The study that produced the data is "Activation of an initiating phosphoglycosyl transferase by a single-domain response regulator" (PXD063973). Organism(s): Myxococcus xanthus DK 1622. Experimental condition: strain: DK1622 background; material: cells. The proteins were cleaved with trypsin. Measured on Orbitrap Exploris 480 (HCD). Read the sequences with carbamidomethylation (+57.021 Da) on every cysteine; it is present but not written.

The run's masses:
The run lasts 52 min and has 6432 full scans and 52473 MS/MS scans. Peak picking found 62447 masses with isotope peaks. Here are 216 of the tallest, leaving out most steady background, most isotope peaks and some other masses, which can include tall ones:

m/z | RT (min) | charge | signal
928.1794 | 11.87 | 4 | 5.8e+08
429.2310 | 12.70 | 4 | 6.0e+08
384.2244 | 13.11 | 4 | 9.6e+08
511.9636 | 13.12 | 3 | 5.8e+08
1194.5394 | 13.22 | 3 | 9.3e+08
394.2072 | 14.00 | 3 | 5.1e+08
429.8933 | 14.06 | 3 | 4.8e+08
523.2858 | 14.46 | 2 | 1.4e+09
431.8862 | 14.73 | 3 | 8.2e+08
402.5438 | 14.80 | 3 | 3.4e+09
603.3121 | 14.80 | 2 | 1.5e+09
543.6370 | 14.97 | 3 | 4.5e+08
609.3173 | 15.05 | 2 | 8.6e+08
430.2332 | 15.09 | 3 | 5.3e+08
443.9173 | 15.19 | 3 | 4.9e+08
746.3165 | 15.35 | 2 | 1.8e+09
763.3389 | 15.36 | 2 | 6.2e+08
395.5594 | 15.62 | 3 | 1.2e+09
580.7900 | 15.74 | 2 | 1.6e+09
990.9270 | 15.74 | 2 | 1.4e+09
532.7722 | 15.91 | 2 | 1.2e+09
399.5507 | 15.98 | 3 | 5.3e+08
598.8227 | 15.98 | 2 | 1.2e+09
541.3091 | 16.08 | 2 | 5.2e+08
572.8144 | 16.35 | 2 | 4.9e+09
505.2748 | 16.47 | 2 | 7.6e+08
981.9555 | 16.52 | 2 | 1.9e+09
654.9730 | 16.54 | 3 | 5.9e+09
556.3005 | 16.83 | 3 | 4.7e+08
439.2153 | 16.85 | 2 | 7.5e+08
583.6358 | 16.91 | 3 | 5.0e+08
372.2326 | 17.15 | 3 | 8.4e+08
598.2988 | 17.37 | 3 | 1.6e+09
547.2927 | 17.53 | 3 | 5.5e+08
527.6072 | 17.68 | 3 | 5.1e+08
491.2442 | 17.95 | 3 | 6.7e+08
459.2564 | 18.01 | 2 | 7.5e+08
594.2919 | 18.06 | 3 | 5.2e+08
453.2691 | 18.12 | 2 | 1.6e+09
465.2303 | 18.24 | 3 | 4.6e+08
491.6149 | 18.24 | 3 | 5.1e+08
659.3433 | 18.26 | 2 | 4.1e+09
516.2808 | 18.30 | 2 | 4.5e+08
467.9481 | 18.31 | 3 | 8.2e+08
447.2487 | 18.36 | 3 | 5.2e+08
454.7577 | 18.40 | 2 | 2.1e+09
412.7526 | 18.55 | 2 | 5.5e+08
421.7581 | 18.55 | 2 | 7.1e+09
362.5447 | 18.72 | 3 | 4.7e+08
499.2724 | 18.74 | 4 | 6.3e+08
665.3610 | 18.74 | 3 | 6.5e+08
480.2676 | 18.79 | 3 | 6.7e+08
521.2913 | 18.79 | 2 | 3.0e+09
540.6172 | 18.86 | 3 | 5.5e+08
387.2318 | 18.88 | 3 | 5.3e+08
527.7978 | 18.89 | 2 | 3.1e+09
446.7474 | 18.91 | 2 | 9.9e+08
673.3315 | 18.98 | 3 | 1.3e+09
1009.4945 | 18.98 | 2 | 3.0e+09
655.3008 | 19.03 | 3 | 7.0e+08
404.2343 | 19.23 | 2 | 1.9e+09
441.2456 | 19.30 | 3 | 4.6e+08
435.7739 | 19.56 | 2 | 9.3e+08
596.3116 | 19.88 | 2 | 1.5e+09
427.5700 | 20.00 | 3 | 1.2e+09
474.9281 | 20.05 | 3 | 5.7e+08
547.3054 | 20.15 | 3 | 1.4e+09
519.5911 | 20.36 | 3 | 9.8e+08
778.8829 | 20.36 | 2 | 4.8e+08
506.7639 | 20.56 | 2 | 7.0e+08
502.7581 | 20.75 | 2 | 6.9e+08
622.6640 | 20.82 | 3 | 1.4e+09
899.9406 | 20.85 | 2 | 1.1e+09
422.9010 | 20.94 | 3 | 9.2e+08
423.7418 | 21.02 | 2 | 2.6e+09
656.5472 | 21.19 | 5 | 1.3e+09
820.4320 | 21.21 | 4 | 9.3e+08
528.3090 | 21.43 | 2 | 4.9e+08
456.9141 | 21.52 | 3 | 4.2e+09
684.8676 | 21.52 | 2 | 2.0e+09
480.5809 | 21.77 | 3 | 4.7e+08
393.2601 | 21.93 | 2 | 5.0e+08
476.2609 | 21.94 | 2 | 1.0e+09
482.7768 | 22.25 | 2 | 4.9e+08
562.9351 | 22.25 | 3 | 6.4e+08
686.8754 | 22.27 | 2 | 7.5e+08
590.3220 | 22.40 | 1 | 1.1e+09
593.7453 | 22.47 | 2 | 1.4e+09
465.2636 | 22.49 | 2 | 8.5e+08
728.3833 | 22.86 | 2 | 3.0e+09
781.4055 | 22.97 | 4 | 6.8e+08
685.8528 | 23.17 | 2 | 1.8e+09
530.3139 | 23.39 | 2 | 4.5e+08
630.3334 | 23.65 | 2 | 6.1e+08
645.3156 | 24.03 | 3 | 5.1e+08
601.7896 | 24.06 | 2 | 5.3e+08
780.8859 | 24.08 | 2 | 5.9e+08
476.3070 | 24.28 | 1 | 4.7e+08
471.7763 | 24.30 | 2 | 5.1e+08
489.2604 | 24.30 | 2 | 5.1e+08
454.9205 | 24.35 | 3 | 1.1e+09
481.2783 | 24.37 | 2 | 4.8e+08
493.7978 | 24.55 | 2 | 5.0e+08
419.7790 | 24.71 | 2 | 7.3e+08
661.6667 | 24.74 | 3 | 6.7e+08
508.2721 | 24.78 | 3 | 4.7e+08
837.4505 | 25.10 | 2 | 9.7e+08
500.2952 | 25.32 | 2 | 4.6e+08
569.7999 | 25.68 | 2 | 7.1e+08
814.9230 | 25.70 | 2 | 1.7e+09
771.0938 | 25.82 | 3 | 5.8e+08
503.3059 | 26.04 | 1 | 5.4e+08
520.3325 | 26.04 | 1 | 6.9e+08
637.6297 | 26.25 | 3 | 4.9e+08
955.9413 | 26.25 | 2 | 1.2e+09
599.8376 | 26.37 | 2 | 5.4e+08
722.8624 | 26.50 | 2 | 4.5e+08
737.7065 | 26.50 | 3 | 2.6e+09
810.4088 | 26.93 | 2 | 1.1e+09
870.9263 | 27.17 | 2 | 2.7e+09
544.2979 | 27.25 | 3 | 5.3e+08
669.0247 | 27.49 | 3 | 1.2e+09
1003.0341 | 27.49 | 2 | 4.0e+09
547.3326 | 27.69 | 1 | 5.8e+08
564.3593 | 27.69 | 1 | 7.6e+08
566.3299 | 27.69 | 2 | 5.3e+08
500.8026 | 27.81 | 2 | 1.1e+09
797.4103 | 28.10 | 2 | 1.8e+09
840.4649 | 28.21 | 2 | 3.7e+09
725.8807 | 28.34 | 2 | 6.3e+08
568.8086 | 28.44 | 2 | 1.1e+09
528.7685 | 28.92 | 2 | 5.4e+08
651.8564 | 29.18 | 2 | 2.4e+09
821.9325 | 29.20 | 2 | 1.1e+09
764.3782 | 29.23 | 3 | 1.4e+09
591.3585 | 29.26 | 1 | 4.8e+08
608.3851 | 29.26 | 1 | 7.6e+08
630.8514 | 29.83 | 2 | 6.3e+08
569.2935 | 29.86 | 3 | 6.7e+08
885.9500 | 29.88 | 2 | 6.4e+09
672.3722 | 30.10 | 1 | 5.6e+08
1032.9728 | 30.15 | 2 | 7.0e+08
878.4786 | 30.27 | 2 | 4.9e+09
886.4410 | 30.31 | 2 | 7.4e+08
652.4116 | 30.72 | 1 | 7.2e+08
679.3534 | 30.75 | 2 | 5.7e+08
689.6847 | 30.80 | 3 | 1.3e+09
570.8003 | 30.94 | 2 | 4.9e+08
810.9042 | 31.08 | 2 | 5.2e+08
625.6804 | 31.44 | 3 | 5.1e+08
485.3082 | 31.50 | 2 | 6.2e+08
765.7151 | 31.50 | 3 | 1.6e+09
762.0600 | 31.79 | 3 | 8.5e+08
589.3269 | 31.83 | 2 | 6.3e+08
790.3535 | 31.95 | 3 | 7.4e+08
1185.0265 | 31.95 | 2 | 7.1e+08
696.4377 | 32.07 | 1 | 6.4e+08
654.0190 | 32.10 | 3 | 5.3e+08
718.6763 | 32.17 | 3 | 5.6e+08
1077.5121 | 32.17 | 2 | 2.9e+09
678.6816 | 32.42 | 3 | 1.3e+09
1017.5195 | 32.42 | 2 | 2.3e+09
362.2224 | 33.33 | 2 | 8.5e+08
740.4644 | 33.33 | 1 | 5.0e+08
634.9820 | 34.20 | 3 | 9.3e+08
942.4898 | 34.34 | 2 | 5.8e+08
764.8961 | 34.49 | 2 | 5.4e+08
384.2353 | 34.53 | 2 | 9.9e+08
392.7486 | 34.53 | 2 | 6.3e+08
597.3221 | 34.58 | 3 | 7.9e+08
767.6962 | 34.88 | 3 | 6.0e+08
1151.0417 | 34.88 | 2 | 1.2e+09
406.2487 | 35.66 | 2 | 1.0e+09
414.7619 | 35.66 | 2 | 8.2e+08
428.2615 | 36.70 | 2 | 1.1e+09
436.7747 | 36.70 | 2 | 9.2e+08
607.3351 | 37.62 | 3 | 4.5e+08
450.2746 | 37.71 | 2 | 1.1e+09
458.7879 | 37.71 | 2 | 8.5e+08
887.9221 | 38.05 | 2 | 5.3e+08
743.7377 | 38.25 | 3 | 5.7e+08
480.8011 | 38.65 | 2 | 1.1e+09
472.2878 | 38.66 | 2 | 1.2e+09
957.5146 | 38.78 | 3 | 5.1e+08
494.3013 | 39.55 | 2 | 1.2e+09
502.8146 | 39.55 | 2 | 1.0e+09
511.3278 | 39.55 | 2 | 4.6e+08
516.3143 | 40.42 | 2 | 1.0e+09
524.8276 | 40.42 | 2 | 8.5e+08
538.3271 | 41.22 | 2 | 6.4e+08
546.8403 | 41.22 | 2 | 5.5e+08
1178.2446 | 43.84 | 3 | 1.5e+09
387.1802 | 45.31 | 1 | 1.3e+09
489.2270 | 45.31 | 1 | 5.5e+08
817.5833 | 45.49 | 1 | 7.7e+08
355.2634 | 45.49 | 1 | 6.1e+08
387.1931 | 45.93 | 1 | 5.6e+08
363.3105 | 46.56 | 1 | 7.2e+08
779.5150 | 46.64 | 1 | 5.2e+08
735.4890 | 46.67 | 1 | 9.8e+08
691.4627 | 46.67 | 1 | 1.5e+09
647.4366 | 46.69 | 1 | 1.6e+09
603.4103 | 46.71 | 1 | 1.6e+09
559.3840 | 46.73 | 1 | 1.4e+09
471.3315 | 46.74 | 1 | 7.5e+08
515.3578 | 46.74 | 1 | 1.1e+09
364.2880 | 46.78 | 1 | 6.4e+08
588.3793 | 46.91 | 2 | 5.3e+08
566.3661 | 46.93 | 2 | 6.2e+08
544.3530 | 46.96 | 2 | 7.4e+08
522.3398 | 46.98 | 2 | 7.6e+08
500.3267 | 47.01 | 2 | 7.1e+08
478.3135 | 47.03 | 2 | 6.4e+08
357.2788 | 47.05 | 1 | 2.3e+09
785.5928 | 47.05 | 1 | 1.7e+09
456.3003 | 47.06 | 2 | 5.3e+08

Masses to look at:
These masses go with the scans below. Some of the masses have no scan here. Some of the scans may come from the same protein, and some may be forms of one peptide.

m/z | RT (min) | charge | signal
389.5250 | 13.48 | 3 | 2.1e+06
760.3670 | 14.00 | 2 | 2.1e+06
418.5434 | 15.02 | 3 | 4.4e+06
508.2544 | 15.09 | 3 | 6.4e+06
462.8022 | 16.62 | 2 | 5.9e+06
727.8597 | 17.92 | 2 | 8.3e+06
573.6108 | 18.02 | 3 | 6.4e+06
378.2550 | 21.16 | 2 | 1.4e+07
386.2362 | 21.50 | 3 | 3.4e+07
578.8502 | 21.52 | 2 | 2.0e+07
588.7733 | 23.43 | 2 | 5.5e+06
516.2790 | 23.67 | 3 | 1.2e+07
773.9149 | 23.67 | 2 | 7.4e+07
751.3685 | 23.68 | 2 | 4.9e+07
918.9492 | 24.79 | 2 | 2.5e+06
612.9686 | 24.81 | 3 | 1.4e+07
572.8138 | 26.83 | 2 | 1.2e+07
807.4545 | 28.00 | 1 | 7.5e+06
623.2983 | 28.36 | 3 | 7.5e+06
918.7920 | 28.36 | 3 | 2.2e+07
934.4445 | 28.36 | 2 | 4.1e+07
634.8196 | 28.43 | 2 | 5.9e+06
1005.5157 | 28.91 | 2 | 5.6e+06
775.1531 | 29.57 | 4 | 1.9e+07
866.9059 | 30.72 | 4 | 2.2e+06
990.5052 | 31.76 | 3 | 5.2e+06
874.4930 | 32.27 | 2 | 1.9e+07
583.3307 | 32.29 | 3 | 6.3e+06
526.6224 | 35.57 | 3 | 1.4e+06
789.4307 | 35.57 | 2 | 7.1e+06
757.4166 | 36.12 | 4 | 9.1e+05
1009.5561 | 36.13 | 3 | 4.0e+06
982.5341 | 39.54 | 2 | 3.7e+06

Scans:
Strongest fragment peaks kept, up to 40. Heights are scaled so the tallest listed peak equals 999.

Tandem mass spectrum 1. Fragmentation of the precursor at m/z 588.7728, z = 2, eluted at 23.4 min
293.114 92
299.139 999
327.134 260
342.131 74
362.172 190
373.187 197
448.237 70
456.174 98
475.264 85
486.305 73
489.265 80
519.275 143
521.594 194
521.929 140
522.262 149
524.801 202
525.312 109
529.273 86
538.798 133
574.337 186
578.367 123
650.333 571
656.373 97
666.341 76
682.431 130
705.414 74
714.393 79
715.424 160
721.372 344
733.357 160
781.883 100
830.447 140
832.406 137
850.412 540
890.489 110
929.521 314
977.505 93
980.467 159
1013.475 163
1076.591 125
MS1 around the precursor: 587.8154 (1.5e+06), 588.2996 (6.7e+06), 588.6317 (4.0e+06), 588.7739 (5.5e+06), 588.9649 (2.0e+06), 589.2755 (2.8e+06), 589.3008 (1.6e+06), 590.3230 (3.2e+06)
ID: YYEAPFQMK (0.99)
Ion assignments:
m/z 293.11: int. YE
m/z 299.14: a2
m/z 327.13: b2
m/z 373.19: int. PFQ
m/z 456.17: b3
m/z 650.33: y5
m/z 721.37: y6
m/z 832.41: y7-H2O
m/z 850.41: y7
m/z 1013.48: y8

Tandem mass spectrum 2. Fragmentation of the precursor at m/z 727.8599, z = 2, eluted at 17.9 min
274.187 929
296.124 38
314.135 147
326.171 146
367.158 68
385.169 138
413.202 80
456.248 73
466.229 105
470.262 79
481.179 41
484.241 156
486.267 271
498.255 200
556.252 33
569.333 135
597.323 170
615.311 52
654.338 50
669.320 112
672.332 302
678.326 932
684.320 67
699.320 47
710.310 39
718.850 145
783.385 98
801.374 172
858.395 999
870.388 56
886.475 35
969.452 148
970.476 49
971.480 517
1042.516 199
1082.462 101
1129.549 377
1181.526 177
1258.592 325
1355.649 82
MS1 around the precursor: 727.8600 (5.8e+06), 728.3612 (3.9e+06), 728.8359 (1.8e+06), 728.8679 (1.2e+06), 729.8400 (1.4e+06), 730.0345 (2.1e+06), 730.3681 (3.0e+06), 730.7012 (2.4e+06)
ID: VPESALGEGEPDVR (0.99)
Ion assignments:
m/z 274.19: y2
m/z 296.12: int. PES-H2O
m/z 314.14: int. PES
m/z 326.17: b3
m/z 385.17: int. PESA
m/z 413.20: b4
m/z 456.25: a5
m/z 466.23: b5-H2O
m/z 484.24: b5
m/z 486.27: y4
m/z 498.26: int. PESAL
m/z 569.33: a6
m/z 597.32: b6
m/z 615.31: y5
m/z 669.32: y13-H2O^2+
m/z 672.33: y6
m/z 678.33: y13^2+
m/z 718.85: precursor-H2O^2+
m/z 783.39: b8
m/z 801.37: y7
m/z 858.40: y8
m/z 969.45: b10
m/z 971.48: y9
m/z 1042.52: y10
m/z 1129.55: y11
m/z 1181.53: b12
m/z 1258.59: y12
m/z 1355.65: y13

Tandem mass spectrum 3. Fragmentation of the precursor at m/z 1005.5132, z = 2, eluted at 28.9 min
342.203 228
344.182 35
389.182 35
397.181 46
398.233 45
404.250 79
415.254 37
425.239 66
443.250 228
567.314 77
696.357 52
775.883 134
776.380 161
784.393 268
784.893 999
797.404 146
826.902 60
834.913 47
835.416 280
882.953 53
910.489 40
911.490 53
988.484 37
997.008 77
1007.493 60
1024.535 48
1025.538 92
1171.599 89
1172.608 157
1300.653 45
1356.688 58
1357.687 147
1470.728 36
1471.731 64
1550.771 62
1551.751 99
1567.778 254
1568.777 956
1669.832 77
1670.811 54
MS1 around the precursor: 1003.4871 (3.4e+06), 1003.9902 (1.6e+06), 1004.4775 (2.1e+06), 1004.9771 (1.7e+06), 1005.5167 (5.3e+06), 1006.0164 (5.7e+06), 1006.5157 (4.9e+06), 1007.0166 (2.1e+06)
ID: VELTPNGQFNITEYGTVK (0.99)
Ion assignments:
m/z 342.20: b3
m/z 344.18: int. ELT
m/z 397.18: int. PNGQ
m/z 404.25: y4
m/z 415.25: a4
m/z 425.24: b4-H2O
m/z 443.25: b4
m/z 567.31: y5
m/z 696.36: y6
m/z 775.88: y14-NH3^2+
m/z 776.38: y14-NH3^2+ isotope
m/z 784.39: y14^2+
m/z 797.40: y7
m/z 834.91: y15^2+
m/z 882.95: y16-NH3^2+
m/z 910.49: y8
m/z 997.01: precursor-NH3^2+
m/z 1024.54: y9
m/z 1171.60: y10
m/z 1356.69: y12
m/z 1470.73: y13
m/z 1567.78: y14

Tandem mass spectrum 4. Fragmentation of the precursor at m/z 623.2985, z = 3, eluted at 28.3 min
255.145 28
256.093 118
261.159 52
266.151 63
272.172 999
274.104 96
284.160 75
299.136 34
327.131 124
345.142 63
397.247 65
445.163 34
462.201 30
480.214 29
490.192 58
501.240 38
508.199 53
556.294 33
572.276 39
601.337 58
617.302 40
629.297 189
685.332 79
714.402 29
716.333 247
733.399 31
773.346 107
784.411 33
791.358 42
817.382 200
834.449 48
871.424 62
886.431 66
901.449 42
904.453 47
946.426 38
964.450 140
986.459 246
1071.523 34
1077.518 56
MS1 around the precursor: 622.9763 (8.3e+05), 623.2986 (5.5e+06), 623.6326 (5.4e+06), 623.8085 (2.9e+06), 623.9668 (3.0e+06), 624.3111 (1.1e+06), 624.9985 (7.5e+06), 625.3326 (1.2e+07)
ID: DGTAYPSVLFTSGANDPR (0.99)
Ion assignments:
m/z 255.15: y2-NH3
m/z 256.09: b3-H2O
m/z 261.16: int. LF
m/z 266.15: int. PSV-H2O
m/z 272.17: y2
m/z 274.10: b3
m/z 284.16: int. PSV
m/z 327.13: b4-H2O
m/z 345.14: b4
m/z 397.25: int. PSVL
m/z 490.19: b5-H2O
m/z 501.24: y4
m/z 508.20: b5
m/z 572.28: y5
m/z 617.30: precursor-H2O^3+
m/z 629.30: y6
m/z 716.33: y7
m/z 773.35: b8-H2O
m/z 791.36: b8
m/z 817.38: y8
m/z 886.43: b9-H2O
m/z 904.45: b9
m/z 946.43: y9-H2O
m/z 964.45: y9

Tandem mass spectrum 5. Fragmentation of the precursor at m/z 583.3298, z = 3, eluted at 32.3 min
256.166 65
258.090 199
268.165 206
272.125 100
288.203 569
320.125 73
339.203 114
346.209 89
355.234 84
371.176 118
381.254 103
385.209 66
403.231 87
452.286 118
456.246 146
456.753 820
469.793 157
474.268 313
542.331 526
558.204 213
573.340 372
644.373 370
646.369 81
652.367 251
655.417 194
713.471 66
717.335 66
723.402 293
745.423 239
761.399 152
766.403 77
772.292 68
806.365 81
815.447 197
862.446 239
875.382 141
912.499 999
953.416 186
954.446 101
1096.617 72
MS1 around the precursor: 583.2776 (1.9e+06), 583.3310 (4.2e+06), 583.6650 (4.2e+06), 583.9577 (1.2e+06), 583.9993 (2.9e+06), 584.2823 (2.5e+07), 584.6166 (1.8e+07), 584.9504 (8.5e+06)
ID: ALAEAPVALPCLPVQAK (0.99)
Ion assignments:
m/z 256.17: b3
m/z 258.09: int. PC
m/z 268.17: int. APV
m/z 272.13: int. AEA
m/z 339.20: int. APVA
m/z 346.21: y3
m/z 371.18: int. LPC
m/z 385.21: b4
m/z 456.25: b5
m/z 456.75: y8^2+
m/z 542.33: y5
m/z 652.37: b7
m/z 655.42: y6
m/z 723.40: b8
m/z 815.45: y7
m/z 912.50: y8
m/z 1096.62: y10
Another precursor seems to contribute: FGLPTDEDMTAVADLR (3+, m/z 584.28): y2 288.20, y3 403.23, y4 474.27, y5 573.34, y6 644.37, y7 745.42, b8 875.38

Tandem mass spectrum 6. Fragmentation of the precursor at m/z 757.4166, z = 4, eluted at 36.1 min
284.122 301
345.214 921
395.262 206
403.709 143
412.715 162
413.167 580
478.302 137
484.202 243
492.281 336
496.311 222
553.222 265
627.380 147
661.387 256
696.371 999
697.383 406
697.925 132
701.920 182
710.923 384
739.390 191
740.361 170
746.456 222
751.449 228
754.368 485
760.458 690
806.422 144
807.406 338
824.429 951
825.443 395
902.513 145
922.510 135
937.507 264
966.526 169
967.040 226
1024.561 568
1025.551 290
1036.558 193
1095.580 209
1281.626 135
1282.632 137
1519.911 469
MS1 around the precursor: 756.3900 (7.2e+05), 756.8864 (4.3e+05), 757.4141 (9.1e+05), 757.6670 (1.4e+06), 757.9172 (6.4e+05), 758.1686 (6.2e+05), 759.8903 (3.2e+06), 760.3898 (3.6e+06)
ID: LPLATPTLDKATVVVPEGEASIQGFFPTK (0.98)
Ion assignments:
m/z 284.12: int. PEG
m/z 345.21: y3
m/z 395.26: b4
m/z 403.71: y7-H2O^2+
m/z 412.72: y7^2+
m/z 413.17: int. PEGE
m/z 478.30: b5-H2O
m/z 484.20: int. PEGEA
m/z 492.28: y4
m/z 496.31: b5
m/z 661.39: b13^2+
m/z 696.37: y6
m/z 701.92: b14-H2O^2+
m/z 710.92: b14^2+
m/z 751.45: b15-H2O^2+
m/z 754.37: y14^2+
m/z 760.46: b15^2+
m/z 806.42: y7-H2O
m/z 807.41: y7-NH3
m/z 824.43: y7
m/z 922.51: b9
m/z 937.51: y8
m/z 966.53: b19^2+
m/z 1024.56: y9
m/z 1036.56: b21-H2O^2+
m/z 1095.58: y10
m/z 1281.63: y12
m/z 1282.63: y12 isotope
m/z 1519.91: b15

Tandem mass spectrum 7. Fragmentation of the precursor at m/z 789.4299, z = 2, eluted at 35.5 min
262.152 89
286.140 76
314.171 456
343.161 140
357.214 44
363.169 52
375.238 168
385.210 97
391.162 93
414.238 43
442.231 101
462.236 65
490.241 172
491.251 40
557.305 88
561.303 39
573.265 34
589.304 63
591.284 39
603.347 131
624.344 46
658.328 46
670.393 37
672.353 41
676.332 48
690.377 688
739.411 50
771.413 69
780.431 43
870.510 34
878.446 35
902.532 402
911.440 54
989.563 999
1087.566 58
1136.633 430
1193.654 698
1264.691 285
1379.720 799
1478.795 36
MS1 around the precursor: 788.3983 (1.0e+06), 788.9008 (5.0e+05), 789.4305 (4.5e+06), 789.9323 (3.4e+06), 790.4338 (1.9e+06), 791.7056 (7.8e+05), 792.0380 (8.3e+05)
ID: VVDAGFSLVSLDLSR (0.99)
Ion assignments:
m/z 262.15: y2
m/z 286.14: int. VDA
m/z 314.17: b3
m/z 343.16: int. VDAG
m/z 357.21: a4
m/z 363.17: int. AGFS
m/z 375.24: y3
m/z 385.21: b4
m/z 391.16: int. DAGF
m/z 414.24: a5
m/z 442.23: b5
m/z 561.30: a6
m/z 589.30: b6
m/z 603.35: y5
m/z 676.33: b7
m/z 690.38: y6
m/z 780.43: precursor-H2O^2+
m/z 902.53: y8
m/z 989.56: y9
m/z 1136.63: y10
m/z 1193.65: y11
m/z 1264.69: y12
m/z 1379.72: y13
m/z 1478.80: y14

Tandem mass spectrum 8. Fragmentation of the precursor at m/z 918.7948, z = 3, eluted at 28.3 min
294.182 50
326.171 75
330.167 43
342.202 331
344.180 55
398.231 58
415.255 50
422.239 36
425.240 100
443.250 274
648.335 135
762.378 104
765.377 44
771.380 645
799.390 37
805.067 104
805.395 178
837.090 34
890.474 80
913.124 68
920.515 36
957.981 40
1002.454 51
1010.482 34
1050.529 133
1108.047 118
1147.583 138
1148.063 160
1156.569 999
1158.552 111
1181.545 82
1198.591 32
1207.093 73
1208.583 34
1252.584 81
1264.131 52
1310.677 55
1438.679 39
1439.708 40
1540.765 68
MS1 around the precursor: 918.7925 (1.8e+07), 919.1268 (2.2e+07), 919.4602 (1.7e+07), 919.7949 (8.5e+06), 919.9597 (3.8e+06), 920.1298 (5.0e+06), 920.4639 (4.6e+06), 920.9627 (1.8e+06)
Compared with scan 3, this peptide measures about 744.35 Da heavier. Shared peaks include that scan's b3 and b4. Moved by the same mass, divided by the ion's charge: scan 3's y14^2+ to 1156.57 (y20^2+ here), y15^2+ to 1207.09 (y21^2+ here).
ID: VELTPN[Deamidated]GQFNITEYGTVKNPEQFK (0.98)
Ion assignments:
m/z 294.18: y2
m/z 326.17: int. ELT-H2O
m/z 342.20: b3
m/z 344.18: int. ELT
m/z 415.26: a4
m/z 422.24: y3
m/z 425.24: b4-H2O
m/z 443.25: b4
m/z 648.34: y5
m/z 762.38: y6
m/z 890.47: y7
m/z 913.12: precursor-NH3^3+
m/z 957.98: y16^2+
m/z 1050.53: y18^2+
m/z 1108.05: y19^2+
m/z 1156.57: y20^2+
m/z 1158.55: b21-NH3^2+
m/z 1207.09: y21^2+
m/z 1310.68: y11
m/z 1439.71: y12
m/z 1540.77: y13

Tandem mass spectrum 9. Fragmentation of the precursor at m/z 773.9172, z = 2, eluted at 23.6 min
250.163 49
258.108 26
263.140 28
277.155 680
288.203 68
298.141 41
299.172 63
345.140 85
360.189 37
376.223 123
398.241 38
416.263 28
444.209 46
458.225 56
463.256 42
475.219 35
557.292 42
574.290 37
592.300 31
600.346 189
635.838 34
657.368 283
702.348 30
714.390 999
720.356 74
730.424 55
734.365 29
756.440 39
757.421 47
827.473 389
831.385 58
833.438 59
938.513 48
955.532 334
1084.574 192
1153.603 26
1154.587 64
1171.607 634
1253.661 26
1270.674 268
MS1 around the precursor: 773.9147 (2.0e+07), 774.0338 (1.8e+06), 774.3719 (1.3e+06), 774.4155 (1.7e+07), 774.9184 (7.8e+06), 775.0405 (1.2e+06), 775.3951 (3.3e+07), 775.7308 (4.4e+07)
ID: LYVSEQLGGPSQLR (0.99)
Ion assignments:
m/z 258.11: int. EQ
m/z 263.14: int. YV
m/z 277.16: b2
m/z 288.20: y2
m/z 299.17: int. QLG
m/z 345.14: int. SEQ
m/z 376.22: b3
m/z 416.26: y3
m/z 444.21: int. VSEQ
m/z 458.23: int. SEQL
m/z 463.26: b4
m/z 574.29: b5-H2O
m/z 592.30: b5
m/z 600.35: y5
m/z 635.84: y12^2+
m/z 657.37: y6
m/z 702.35: b6-H2O
m/z 714.39: y7
m/z 720.36: b6
m/z 827.47: y8
m/z 833.44: b7
m/z 938.51: y9-NH3
m/z 955.53: y9
m/z 1084.57: y10
m/z 1153.60: y11-H2O
m/z 1154.59: y11-NH3
m/z 1171.61: y11
m/z 1270.67: y12

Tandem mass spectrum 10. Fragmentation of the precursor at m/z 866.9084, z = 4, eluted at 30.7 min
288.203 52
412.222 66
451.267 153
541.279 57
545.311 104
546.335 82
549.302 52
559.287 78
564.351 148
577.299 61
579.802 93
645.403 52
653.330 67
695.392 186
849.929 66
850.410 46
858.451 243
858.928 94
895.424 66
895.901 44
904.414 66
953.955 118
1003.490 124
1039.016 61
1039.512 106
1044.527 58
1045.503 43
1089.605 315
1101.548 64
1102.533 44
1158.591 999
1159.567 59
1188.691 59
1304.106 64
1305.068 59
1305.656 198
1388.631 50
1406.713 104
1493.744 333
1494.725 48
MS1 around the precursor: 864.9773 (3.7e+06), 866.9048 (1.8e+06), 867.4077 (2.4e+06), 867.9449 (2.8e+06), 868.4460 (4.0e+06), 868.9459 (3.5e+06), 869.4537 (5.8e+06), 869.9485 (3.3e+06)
ID: IAMTELDTSHDGQHISAVVAN[Deamidated]GDGGEYMLYLR (0.75)
Ion assignments:
m/z 288.20: y2
m/z 451.27: y3
m/z 564.35: y4
m/z 695.39: y5
m/z 858.45: y6
m/z 895.42: b17-H2O^2+
m/z 895.90: b17-NH3^2+
m/z 904.41: b17^2+
m/z 953.96: b18^2+
m/z 1003.49: b19^2+
m/z 1039.02: b20^2+
m/z 1039.51: b20^2+ isotope
m/z 1044.53: y8
m/z 1101.55: y9
m/z 1304.11: b26^2+
m/z 1388.63: y12

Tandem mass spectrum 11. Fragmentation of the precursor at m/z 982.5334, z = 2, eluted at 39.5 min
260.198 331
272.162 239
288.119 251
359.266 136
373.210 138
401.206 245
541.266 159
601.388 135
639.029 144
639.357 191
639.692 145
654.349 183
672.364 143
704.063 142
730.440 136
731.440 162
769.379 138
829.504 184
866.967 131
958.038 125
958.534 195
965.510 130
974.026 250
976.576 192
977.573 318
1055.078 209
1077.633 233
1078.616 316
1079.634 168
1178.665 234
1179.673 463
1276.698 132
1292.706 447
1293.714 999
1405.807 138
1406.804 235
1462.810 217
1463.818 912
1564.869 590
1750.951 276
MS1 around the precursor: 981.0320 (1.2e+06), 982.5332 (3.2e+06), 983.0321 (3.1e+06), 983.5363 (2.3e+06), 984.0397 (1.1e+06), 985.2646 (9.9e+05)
ID: TLGETGLNTTFVEELVLK (0.99)
Ion assignments:
m/z 260.20: y2
m/z 272.16: b3
m/z 288.12: int. GET
m/z 359.27: y3
m/z 373.21: a4
m/z 401.21: b4
m/z 541.27: b6-H2O
m/z 601.39: y5
m/z 654.35: b7-H2O
m/z 672.36: b7
m/z 730.44: y6
m/z 769.38: b8-NH3
m/z 829.50: y7
m/z 866.97: y16-NH3^2+
m/z 974.03: precursor-NH3^2+
m/z 976.58: y8
m/z 1077.63: y9
m/z 1178.67: y10
m/z 1292.71: y11
m/z 1405.81: y12
m/z 1406.80: y12 isotope
m/z 1462.81: y13

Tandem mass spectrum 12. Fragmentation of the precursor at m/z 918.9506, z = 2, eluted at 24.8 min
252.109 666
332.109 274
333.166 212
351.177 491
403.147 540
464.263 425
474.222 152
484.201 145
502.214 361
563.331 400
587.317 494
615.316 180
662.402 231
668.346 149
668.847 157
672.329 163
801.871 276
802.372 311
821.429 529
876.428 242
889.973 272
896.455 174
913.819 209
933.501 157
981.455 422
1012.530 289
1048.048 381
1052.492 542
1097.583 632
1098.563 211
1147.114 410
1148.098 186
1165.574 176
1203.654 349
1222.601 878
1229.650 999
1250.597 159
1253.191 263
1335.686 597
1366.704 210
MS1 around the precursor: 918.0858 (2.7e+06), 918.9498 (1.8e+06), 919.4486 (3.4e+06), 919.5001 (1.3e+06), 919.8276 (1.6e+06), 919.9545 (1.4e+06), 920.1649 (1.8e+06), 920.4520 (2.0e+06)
ID: SEDAVLGLACPHPLSDR (0.99)
Ion assignments:
m/z 332.11: b3
m/z 403.15: b4
m/z 474.22: a5
m/z 484.20: b5-H2O
m/z 502.21: b5
m/z 587.32: y5
m/z 668.35: y12^2+
m/z 668.85: y12^2+ isotope
m/z 672.33: b7
m/z 821.43: y7
m/z 981.46: y8
m/z 1052.49: y9
m/z 1165.57: y10
m/z 1222.60: y11
m/z 1250.60: b12
m/z 1335.69: y12

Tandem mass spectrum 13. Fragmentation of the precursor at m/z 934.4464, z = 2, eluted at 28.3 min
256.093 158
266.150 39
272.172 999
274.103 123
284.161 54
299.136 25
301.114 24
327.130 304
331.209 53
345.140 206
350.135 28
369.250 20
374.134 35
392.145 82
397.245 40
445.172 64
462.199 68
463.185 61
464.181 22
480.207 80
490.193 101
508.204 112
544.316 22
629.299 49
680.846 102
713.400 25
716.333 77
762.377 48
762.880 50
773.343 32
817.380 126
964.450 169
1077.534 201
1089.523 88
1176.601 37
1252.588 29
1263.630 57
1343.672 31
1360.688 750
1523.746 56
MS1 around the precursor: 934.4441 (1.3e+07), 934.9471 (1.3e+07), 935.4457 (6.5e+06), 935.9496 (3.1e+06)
The same neutral mass as scan 4, in a different charge state and at about the same time. Recurring here: that scan's b3, b4, b5, y2, y6, y7, y8 and y9.
ID: DGTAYPSVLFTSGANDPR (0.99)
Ion assignments:
m/z 256.09: b3-H2O
m/z 266.15: int. PSV-H2O
m/z 272.17: y2
m/z 274.10: b3
m/z 284.16: int. PSV
m/z 301.11: int. AND
m/z 327.13: b4-H2O
m/z 345.14: b4
m/z 397.25: int. PSVL
m/z 480.21: a5
m/z 490.19: b5-H2O
m/z 508.20: b5
m/z 544.32: int. PSVLF
m/z 629.30: y6
m/z 680.85: y13^2+
m/z 716.33: y7
m/z 762.38: y14^2+
m/z 762.88: y14^2+ isotope
m/z 773.34: b8-H2O
m/z 817.38: y8
m/z 964.45: y9
m/z 1077.53: y10
m/z 1176.60: y11
m/z 1263.63: y12
m/z 1360.69: y13
m/z 1523.75: y14

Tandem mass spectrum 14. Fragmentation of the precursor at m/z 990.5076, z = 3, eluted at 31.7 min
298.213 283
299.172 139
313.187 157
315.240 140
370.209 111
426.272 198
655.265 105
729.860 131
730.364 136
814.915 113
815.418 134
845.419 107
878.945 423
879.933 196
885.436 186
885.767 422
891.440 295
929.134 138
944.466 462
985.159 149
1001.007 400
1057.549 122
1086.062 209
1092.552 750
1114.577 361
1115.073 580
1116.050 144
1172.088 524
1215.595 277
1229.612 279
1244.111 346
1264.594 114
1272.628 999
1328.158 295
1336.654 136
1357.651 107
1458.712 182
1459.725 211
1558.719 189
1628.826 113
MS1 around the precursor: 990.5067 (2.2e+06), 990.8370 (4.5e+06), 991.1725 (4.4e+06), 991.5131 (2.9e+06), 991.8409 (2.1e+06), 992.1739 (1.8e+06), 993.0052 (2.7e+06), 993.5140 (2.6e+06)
ID: LAIQGGSN[Deamidated]GGLLMGAAVTQHPEMYGAVVAR (0.98)
Ion assignments:
m/z 298.21: b3
m/z 299.17: int. IQG
m/z 313.19: int. AIQ
m/z 370.21: int. AIQG
m/z 426.27: b4
m/z 729.86: y13^2+
m/z 730.36: y13^2+ isotope
m/z 814.92: y15^2+
m/z 815.42: y15^2+ isotope
m/z 878.95: y17^2+
m/z 891.44: y27^3+
m/z 929.13: y28^3+
m/z 944.47: y18^2+
m/z 1001.01: y19^2+
m/z 1057.55: y20^2+
m/z 1086.06: y21^2+
m/z 1092.55: y10
m/z 1114.58: y22^2+
m/z 1115.07: y22^2+ isotope
m/z 1172.09: y23^2+
m/z 1215.60: y24^2+
m/z 1229.61: y11
m/z 1244.11: y25^2+
m/z 1272.63: y26^2+
m/z 1336.65: y27^2+
m/z 1458.71: y13
m/z 1459.73: y13 isotope
m/z 1628.83: y15

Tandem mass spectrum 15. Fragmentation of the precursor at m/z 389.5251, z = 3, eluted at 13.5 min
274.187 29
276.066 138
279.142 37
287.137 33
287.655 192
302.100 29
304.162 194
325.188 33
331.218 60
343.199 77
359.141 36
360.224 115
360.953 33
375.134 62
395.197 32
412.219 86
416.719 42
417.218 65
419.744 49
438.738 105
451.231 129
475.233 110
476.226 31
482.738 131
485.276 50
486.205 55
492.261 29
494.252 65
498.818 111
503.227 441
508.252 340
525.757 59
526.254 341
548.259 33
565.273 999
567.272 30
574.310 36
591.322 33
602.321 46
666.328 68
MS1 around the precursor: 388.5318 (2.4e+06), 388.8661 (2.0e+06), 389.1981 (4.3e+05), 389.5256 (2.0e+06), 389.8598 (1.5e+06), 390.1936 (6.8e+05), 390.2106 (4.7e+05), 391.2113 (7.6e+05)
ID: KVDCVGGFER (0.99)
Ion assignments:
m/z 276.07: int. DC
m/z 287.14: y2-NH3
m/z 304.16: y2
m/z 325.19: b3-H2O
m/z 343.20: b3
m/z 375.13: int. VDC
m/z 451.23: y3
m/z 475.23: a4
m/z 486.21: b4-NH3
m/z 503.23: b4
m/z 508.25: y4
m/z 565.27: y5

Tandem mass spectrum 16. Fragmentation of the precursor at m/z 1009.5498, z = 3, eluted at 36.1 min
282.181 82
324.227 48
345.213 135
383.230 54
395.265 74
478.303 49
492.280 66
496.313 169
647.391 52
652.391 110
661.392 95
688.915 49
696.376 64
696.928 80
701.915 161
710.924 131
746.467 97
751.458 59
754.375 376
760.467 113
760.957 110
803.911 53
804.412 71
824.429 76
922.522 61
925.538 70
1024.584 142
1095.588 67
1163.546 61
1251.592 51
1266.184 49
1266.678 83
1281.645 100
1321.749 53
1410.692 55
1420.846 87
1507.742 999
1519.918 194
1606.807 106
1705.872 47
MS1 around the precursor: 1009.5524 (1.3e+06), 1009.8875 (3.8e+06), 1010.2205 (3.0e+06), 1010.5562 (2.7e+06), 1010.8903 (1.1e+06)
Same neutral mass as scan 6, at another charge and at about the same time. Shared peaks include scan 6's b15^2+, y3, y4, y6, y7, y10, y12 and y14^2+.
ID: LPLATPTLDKATVVVPEGEASIQGFFPTK (0.99)
Ion assignments:
m/z 282.18: int. PLA
m/z 324.23: b3
m/z 345.21: y3
m/z 383.23: int. PLAT
m/z 395.27: b4
m/z 478.30: b5-H2O
m/z 492.28: y4
m/z 496.31: b5
m/z 652.39: b13-H2O^2+
m/z 661.39: b13^2+
m/z 696.38: y6
m/z 701.92: b14-H2O^2+
m/z 710.92: b14^2+
m/z 751.46: b15-H2O^2+
m/z 754.38: y14^2+
m/z 760.47: b15^2+
m/z 803.91: y15^2+
m/z 804.41: y15^2+ isotope
m/z 824.43: y7
m/z 922.52: b9
m/z 1095.59: y10
m/z 1266.18: y24^2+
m/z 1266.68: y24^2+ isotope
m/z 1281.65: y12
m/z 1410.69: y13
m/z 1420.85: b14
m/z 1507.74: y14
m/z 1519.92: b15
m/z 1606.81: y15
m/z 1705.87: y16

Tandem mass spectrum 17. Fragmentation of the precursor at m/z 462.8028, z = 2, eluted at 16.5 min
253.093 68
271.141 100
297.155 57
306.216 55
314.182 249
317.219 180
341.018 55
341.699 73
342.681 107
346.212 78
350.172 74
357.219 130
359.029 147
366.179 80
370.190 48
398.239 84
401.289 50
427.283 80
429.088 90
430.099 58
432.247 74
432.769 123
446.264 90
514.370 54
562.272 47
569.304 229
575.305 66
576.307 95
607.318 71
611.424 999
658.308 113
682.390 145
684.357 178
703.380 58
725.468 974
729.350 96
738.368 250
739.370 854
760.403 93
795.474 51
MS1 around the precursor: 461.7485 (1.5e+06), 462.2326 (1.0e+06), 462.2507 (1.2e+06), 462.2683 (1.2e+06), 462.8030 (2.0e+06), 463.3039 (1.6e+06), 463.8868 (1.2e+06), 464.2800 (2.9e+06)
ID: AKNPILLR (0.99)
Ion assignments:
m/z 297.16: b3-NH3
m/z 306.22: y5^2+
m/z 314.18: b3
m/z 401.29: y3
m/z 427.28: y7^2+
m/z 514.37: y4
m/z 611.42: y5
m/z 725.47: y6
Another precursor seems to contribute: AIYEEGLK (2+, m/z 461.75): y3 317.22, y4 446.26, y5 575.31, y6 738.37

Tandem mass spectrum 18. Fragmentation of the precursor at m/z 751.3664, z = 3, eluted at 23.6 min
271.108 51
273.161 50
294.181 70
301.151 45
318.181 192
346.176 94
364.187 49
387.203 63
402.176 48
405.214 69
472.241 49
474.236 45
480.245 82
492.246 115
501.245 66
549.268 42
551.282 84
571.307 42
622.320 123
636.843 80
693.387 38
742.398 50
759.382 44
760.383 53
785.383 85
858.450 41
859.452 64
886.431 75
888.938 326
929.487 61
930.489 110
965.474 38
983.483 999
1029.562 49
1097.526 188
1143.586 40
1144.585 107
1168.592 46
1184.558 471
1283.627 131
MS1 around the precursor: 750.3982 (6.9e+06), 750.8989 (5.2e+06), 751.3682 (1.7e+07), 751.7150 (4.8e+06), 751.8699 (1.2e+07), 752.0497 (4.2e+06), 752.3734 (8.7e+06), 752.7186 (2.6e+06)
ID: not identified
Seems to contain ions of: DLKDVAVVEQMPR (2+, m/z 750.40): b4 472.24, b5 571.31, y6 759.38, y7 858.45, y8 929.49, y10 1143.59

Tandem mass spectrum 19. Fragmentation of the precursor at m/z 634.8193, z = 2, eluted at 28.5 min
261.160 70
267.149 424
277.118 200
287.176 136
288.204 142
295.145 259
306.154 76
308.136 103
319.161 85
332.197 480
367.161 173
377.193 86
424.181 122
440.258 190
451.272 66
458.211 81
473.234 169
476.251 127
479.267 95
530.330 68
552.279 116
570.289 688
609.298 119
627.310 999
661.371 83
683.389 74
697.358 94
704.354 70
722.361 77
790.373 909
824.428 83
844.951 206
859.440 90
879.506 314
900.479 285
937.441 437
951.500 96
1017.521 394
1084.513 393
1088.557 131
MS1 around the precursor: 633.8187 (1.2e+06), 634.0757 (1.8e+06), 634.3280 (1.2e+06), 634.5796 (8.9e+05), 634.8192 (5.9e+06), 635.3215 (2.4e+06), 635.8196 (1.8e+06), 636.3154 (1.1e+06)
ID: AIFFYGPPGN[Deamidated]GK (0.95)
Ion assignments:
m/z 261.16: int. IF
m/z 267.15: int. FF-CO
m/z 295.15: int. FF
m/z 319.16: y3
m/z 332.20: b3
m/z 367.16: int. PPGN[Deamidated]
m/z 424.18: int. PPGN[Deamidated]G
m/z 451.27: a4
m/z 458.21: int. FFY
m/z 473.23: y5
m/z 479.27: b4
m/z 570.29: y6
m/z 627.31: y7
m/z 790.37: y8
m/z 937.44: y9
m/z 1084.51: y10

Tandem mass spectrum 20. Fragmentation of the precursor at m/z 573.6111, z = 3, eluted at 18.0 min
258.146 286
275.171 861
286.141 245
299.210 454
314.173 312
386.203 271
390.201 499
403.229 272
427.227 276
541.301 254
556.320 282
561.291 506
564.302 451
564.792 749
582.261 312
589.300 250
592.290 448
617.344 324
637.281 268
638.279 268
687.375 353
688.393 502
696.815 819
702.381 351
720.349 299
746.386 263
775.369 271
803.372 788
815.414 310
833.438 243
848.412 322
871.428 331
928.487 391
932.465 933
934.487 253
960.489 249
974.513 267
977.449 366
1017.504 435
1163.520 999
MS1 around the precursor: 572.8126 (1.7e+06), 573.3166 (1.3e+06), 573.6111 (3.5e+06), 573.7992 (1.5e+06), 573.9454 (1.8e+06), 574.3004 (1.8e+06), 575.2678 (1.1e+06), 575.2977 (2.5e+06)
ID: LGGVTQGEECAGHYLK (0.90)
Ion assignments:
m/z 258.15: int. GVT
m/z 386.20: int. GVTQ
m/z 582.26: y10^2+
m/z 617.34: y5
m/z 637.28: y11-H2O^2+
m/z 696.82: y12^2+
m/z 803.37: y15^2+
m/z 848.41: y7
m/z 871.43: b9
m/z 977.45: y8
m/z 1163.52: y10
Another precursor seems to contribute: LAELQGMQTR (2+, m/z 573.80): b3 314.17, y5 592.29, y6 720.35, y7 833.44

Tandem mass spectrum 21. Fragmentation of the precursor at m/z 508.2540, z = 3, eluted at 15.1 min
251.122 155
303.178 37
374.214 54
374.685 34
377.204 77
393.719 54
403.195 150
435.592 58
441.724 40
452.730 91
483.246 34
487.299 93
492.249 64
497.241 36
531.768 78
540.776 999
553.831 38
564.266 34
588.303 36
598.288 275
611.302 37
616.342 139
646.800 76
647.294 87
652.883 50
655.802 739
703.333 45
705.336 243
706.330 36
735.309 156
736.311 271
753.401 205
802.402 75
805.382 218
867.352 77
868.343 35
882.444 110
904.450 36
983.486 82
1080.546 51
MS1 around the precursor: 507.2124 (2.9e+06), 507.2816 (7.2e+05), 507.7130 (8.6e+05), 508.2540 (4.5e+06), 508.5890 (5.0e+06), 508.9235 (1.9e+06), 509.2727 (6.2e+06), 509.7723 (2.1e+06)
ID: LVDDPTEHELAQR (0.99)
Ion assignments:
m/z 303.18: y2
m/z 374.21: y3
m/z 377.20: y6^2+
m/z 441.72: y7^2+
m/z 483.25: y8-H2O^2+
m/z 487.30: y4
m/z 492.25: y8^2+
m/z 531.77: y9-H2O^2+
m/z 540.78: y9^2+
m/z 598.29: y10^2+
m/z 616.34: y5
m/z 646.80: y11-H2O^2+
m/z 647.29: y11-NH3^2+
m/z 655.80: y11^2+
m/z 705.34: y12^2+
m/z 753.40: y6
m/z 882.44: y7
m/z 983.49: y8
m/z 1080.55: y9

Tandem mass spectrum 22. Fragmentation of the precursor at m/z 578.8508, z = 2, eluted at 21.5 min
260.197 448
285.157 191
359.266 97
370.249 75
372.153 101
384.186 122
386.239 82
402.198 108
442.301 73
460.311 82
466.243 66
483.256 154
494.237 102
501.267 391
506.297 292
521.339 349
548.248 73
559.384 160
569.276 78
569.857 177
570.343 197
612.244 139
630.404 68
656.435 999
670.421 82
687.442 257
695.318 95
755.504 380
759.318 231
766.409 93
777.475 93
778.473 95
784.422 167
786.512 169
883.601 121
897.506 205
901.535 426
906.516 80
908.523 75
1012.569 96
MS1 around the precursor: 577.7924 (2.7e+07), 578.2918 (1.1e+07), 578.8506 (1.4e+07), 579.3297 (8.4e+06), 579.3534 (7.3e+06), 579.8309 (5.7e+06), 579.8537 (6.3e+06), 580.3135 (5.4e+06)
ID: DGTKVPVSILK (0.99)
Ion assignments:
m/z 260.20: y2
m/z 384.19: b4-H2O
m/z 386.24: int. GTKV
m/z 402.20: b4
m/z 442.30: y8^2+
m/z 460.31: y4
m/z 483.26: b5-H2O
m/z 501.27: b5
m/z 521.34: y10^2+
m/z 559.38: y5
m/z 570.34: precursor-NH3^2+
m/z 656.44: y6
m/z 755.50: y7
m/z 766.41: b8-H2O
m/z 784.42: b8
m/z 883.60: y8
m/z 897.51: b9
Another precursor seems to contribute: GAQDVQSIVLK (2+, m/z 579.33): y3 359.27, b4 372.15, y6 687.44, y7 786.51, y8 901.54

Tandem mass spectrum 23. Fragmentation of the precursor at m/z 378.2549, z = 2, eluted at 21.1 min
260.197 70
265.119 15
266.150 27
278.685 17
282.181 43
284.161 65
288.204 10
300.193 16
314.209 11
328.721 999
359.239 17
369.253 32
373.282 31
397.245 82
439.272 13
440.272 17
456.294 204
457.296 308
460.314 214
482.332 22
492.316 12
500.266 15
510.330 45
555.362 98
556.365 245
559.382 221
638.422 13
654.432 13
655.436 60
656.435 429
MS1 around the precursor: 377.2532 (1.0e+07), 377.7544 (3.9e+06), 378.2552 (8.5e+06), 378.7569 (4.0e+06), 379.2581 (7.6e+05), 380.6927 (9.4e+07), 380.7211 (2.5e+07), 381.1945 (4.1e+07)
Compared with scan 22, this peptide measures about 401.19 Da lighter. Recurring here: that scan's y2, y4, y5 and y6.
ID: VPVSILK (0.98)
Ion assignments:
m/z 260.20: y2
m/z 266.15: int. PVS-H2O
m/z 282.18: int. VSI-H2O
m/z 284.16: int. PVS
m/z 300.19: int. VSI
m/z 314.21: int. SIL
m/z 328.72: y6^2+
m/z 369.25: precursor-H2O^2+
m/z 373.28: y3
m/z 397.25: int. PVSI
m/z 460.31: y4
m/z 510.33: int. PVSIL
m/z 559.38: y5
m/z 638.42: y6-H2O
m/z 656.44: y6
Another precursor seems to contribute: VVVPALR (2+, m/z 377.25): y2 288.20, y3 359.24, y4 456.29, y5 555.36, y6 654.43

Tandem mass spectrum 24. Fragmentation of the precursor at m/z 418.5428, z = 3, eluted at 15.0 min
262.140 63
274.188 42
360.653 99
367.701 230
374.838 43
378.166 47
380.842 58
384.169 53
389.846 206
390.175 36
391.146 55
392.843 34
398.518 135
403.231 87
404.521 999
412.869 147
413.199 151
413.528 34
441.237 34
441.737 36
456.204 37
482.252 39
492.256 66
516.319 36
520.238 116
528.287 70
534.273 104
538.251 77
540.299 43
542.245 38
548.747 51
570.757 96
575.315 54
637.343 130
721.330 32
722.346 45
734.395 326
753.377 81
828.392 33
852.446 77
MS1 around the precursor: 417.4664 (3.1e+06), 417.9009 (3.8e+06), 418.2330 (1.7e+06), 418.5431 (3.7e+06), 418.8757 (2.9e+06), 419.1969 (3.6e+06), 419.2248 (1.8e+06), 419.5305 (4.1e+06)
ID: WSQVSKFEDK (0.99)
Ion assignments:
m/z 262.14: y2
m/z 384.17: b3-H2O
m/z 412.87: precursor-NH3^3+
m/z 413.20: precursor-NH3^3+ isotope
m/z 520.24: y4-H2O
m/z 534.27: y9^2+
m/z 538.25: y4
m/z 753.38: y6
m/z 852.45: y7

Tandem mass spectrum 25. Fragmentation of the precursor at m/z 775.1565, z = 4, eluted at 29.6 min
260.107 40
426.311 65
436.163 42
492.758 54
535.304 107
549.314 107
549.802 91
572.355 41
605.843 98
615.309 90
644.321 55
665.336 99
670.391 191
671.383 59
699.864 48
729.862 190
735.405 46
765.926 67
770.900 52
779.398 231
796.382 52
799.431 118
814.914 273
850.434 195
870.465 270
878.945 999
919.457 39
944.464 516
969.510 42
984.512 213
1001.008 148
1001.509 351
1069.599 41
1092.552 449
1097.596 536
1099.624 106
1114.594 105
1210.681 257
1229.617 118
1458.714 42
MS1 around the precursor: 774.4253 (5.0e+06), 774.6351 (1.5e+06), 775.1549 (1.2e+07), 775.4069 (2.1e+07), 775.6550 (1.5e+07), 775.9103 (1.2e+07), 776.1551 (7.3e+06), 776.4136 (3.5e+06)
Compared with scan 14, this peptide measures about 128.10 Da heavier. Recurring here: scan 14's y10, y11, y13, y13^2+, y15^2+, y17^2+, y18^2+ and y19^2+. Shifted by that mass: scan 14's b3 to 426.31 (b4 here).
ID: KLAIQGGSN[Deamidated]GGLLMGAAVTQHPEMYGAVVAR (0.85)
Ion assignments:
m/z 260.11: int. MGA
m/z 426.31: b4
m/z 492.76: b11^2+
m/z 572.36: y6
m/z 605.84: b13^2+
m/z 615.31: y11^2+
m/z 729.86: y13^2+
m/z 779.40: y14^2+
m/z 814.91: y15^2+
m/z 850.43: y16^2+
m/z 870.47: b9
m/z 878.95: y17^2+
m/z 944.46: y18^2+
m/z 984.51: b11
m/z 1001.01: y19^2+
m/z 1069.60: a12
m/z 1092.55: y10
m/z 1097.60: b12
m/z 1210.68: b13
m/z 1229.62: y11
m/z 1458.71: y13

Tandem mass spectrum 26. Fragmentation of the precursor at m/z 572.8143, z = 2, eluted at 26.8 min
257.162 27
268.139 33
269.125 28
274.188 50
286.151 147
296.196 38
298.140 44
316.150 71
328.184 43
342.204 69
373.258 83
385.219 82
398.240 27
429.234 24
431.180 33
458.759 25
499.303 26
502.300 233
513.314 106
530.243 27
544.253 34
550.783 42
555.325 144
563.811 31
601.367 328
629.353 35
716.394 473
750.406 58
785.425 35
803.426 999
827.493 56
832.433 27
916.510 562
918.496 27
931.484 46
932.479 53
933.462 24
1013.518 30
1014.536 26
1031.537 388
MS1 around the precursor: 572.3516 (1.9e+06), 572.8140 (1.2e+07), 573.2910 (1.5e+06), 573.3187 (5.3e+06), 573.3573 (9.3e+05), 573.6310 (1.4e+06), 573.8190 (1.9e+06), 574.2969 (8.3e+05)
ID: LDLSDVEVVR (0.99)
Ion assignments:
m/z 257.16: y2-NH3
m/z 274.19: y2
m/z 298.14: int. DLS-H2O
m/z 316.15: int. DLS
m/z 328.18: int. VEV
m/z 342.20: b3
m/z 373.26: y3
m/z 429.23: b4
m/z 431.18: int. DLSD
m/z 458.76: y8^2+
m/z 502.30: y4
m/z 563.81: precursor-H2O^2+
m/z 601.37: y5
m/z 716.39: y6
m/z 803.43: y7
m/z 916.51: y8
m/z 1013.52: y9-H2O
m/z 1031.54: y9

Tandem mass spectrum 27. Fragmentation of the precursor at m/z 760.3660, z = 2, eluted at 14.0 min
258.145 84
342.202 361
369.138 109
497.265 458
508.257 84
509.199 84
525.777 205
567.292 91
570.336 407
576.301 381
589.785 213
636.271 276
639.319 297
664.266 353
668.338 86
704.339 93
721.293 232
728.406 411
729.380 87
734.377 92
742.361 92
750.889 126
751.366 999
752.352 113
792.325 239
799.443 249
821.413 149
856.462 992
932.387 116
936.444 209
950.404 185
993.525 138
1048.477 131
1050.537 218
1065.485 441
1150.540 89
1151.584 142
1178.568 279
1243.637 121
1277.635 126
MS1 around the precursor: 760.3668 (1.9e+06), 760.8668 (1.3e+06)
ID: AN[Ammonia-loss]AETGHGAGTPLNAR (0.35)
Ion assignments:
m/z 369.14: b4
m/z 497.27: y10^2+
m/z 509.20: b6-H2O
m/z 525.78: y11^2+
m/z 567.29: y12-H2O^2+
m/z 570.34: y5
m/z 576.30: y12^2+
m/z 636.27: a7
m/z 664.27: b7
m/z 721.29: b8
m/z 728.41: y7
m/z 751.37: precursor-H2O^2+
m/z 792.33: b9
m/z 799.44: y8
m/z 856.46: y9
m/z 932.39: b11-H2O
m/z 950.40: b11
m/z 993.53: y10
m/z 1050.54: y11
m/z 1151.58: y12

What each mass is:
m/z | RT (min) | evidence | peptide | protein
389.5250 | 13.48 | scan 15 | KVDCVGGFER | Uncharacterized protein (Q1D6Z3)
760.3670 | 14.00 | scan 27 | AN[Ammonia-loss]AETGHGAGTPLNAR (only a guess) | prolyl oligopeptidase (Q1D7P1), if the peptide is right
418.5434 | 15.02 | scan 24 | WSQVSKFEDK | prolyl oligopeptidase (Q1D7P1)
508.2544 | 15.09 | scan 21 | LVDDPTEHELAQR | Tetratricopeptide repeat protein (A0A7Y4IGN7)
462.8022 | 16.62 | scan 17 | AKNPILLR | prolyl oligopeptidase (Q1D7P1)
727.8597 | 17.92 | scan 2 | VPESALGEGEPDVR | Uncharacterized protein (Q1D6Z3)
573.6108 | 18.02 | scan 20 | LGGVTQGEECAGHYLK | Tetratricopeptide repeat protein (A0A7Y4IGN7)
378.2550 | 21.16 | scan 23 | VPVSILK | prolyl oligopeptidase (Q1D7P1)
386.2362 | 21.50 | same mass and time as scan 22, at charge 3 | DGTKVPVSILK | prolyl oligopeptidase (Q1D7P1)
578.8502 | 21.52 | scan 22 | DGTKVPVSILK | prolyl oligopeptidase (Q1D7P1)
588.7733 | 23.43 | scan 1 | YYEAPFQMK | ATPase (Q1D5B7)
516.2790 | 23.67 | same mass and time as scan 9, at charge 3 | LYVSEQLGGPSQLR | prolyl oligopeptidase (Q1D7P1)
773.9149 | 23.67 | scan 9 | LYVSEQLGGPSQLR | prolyl oligopeptidase (Q1D7P1)
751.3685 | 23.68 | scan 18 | unassigned | -
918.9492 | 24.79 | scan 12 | SEDAVLGLACPHPLSDR | Uncharacterized protein (Q1D6Z3)
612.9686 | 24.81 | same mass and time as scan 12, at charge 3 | SEDAVLGLACPHPLSDR | Uncharacterized protein (Q1D6Z3)
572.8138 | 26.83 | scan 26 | LDLSDVEVVR | prolyl oligopeptidase (Q1D7P1)
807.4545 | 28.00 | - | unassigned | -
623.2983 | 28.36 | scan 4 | DGTAYPSVLFTSGANDPR | prolyl oligopeptidase (Q1D7P1)
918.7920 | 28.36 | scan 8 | VELTPN[Deamidated]GQFNITEYGTVKNPEQFK | prolyl oligopeptidase (Q1D7P1)
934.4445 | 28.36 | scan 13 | DGTAYPSVLFTSGANDPR | prolyl oligopeptidase (Q1D7P1)
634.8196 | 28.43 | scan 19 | AIFFYGPPGN[Deamidated]GK | ATPase (Q1D5B7)
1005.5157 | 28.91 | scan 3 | VELTPNGQFNITEYGTVK | prolyl oligopeptidase (Q1D7P1)
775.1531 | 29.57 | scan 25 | KLAIQGGSN[Deamidated]GGLLMGAAVTQHPEMYGAVVAR | prolyl oligopeptidase (Q1D7P1)
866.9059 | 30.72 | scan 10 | IAMTELDTSHDGQHISAVVAN[Deamidated]GDGGEYMLYLR (uncertain) | prolyl oligopeptidase (Q1D7P1), if the peptide is right
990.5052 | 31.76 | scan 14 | LAIQGGSN[Deamidated]GGLLMGAAVTQHPEMYGAVVAR | prolyl oligopeptidase (Q1D7P1)
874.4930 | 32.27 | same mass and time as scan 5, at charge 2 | ALAEAPVALPCLPVQAK | Uncharacterized protein (Q1D6Z3)
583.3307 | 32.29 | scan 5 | ALAEAPVALPCLPVQAK | Uncharacterized protein (Q1D6Z3)
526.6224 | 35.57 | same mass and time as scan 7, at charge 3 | VVDAGFSLVSLDLSR | Uncharacterized protein (Q1D6Z3)
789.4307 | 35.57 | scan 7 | VVDAGFSLVSLDLSR | Uncharacterized protein (Q1D6Z3)
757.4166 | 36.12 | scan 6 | LPLATPTLDKATVVVPEGEASIQGFFPTK | prolyl oligopeptidase (Q1D7P1)
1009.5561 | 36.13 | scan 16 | LPLATPTLDKATVVVPEGEASIQGFFPTK | prolyl oligopeptidase (Q1D7P1)
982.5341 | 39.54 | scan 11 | TLGETGLNTTFVEELVLK | ATPase (Q1D5B7)

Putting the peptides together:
- Scans 1, 11 and 19: 3 peptides of ATPase (MXAN_3976, Q1D5B7). These scans cover residues 141-158, 287-298 and 379-387 of its 562 residues.
- Scans 2, 5, 7, 12 and 15: 5 peptides of Uncharacterized protein (MXAN_3383, Q1D6Z3). These scans cover residues 49-65, 77-93, 143-157, 215-228 and 267-276 of its 357 residues.
- Scans 3, 4, 6, 8, 9, 13, 14, 16, 17, 22, 23, 24, 25 and 26: 12 peptides of prolyl oligopeptidase (MXAN_3129, Q1D7P1). These scans cover residues 307-316, 344-372, 375-388, 453-462, 469-479, 569-599, 608-631, 644-661 and 680-687 of its 735 residues. Scans 10 and 27 may belong here too.
- Scans 20 and 21: 2 peptides of Tetratricopeptide repeat protein (HNV28_11350, A0A7Y4IGN7). These scans cover residues 114-129 and 204-216 of its 4093 residues.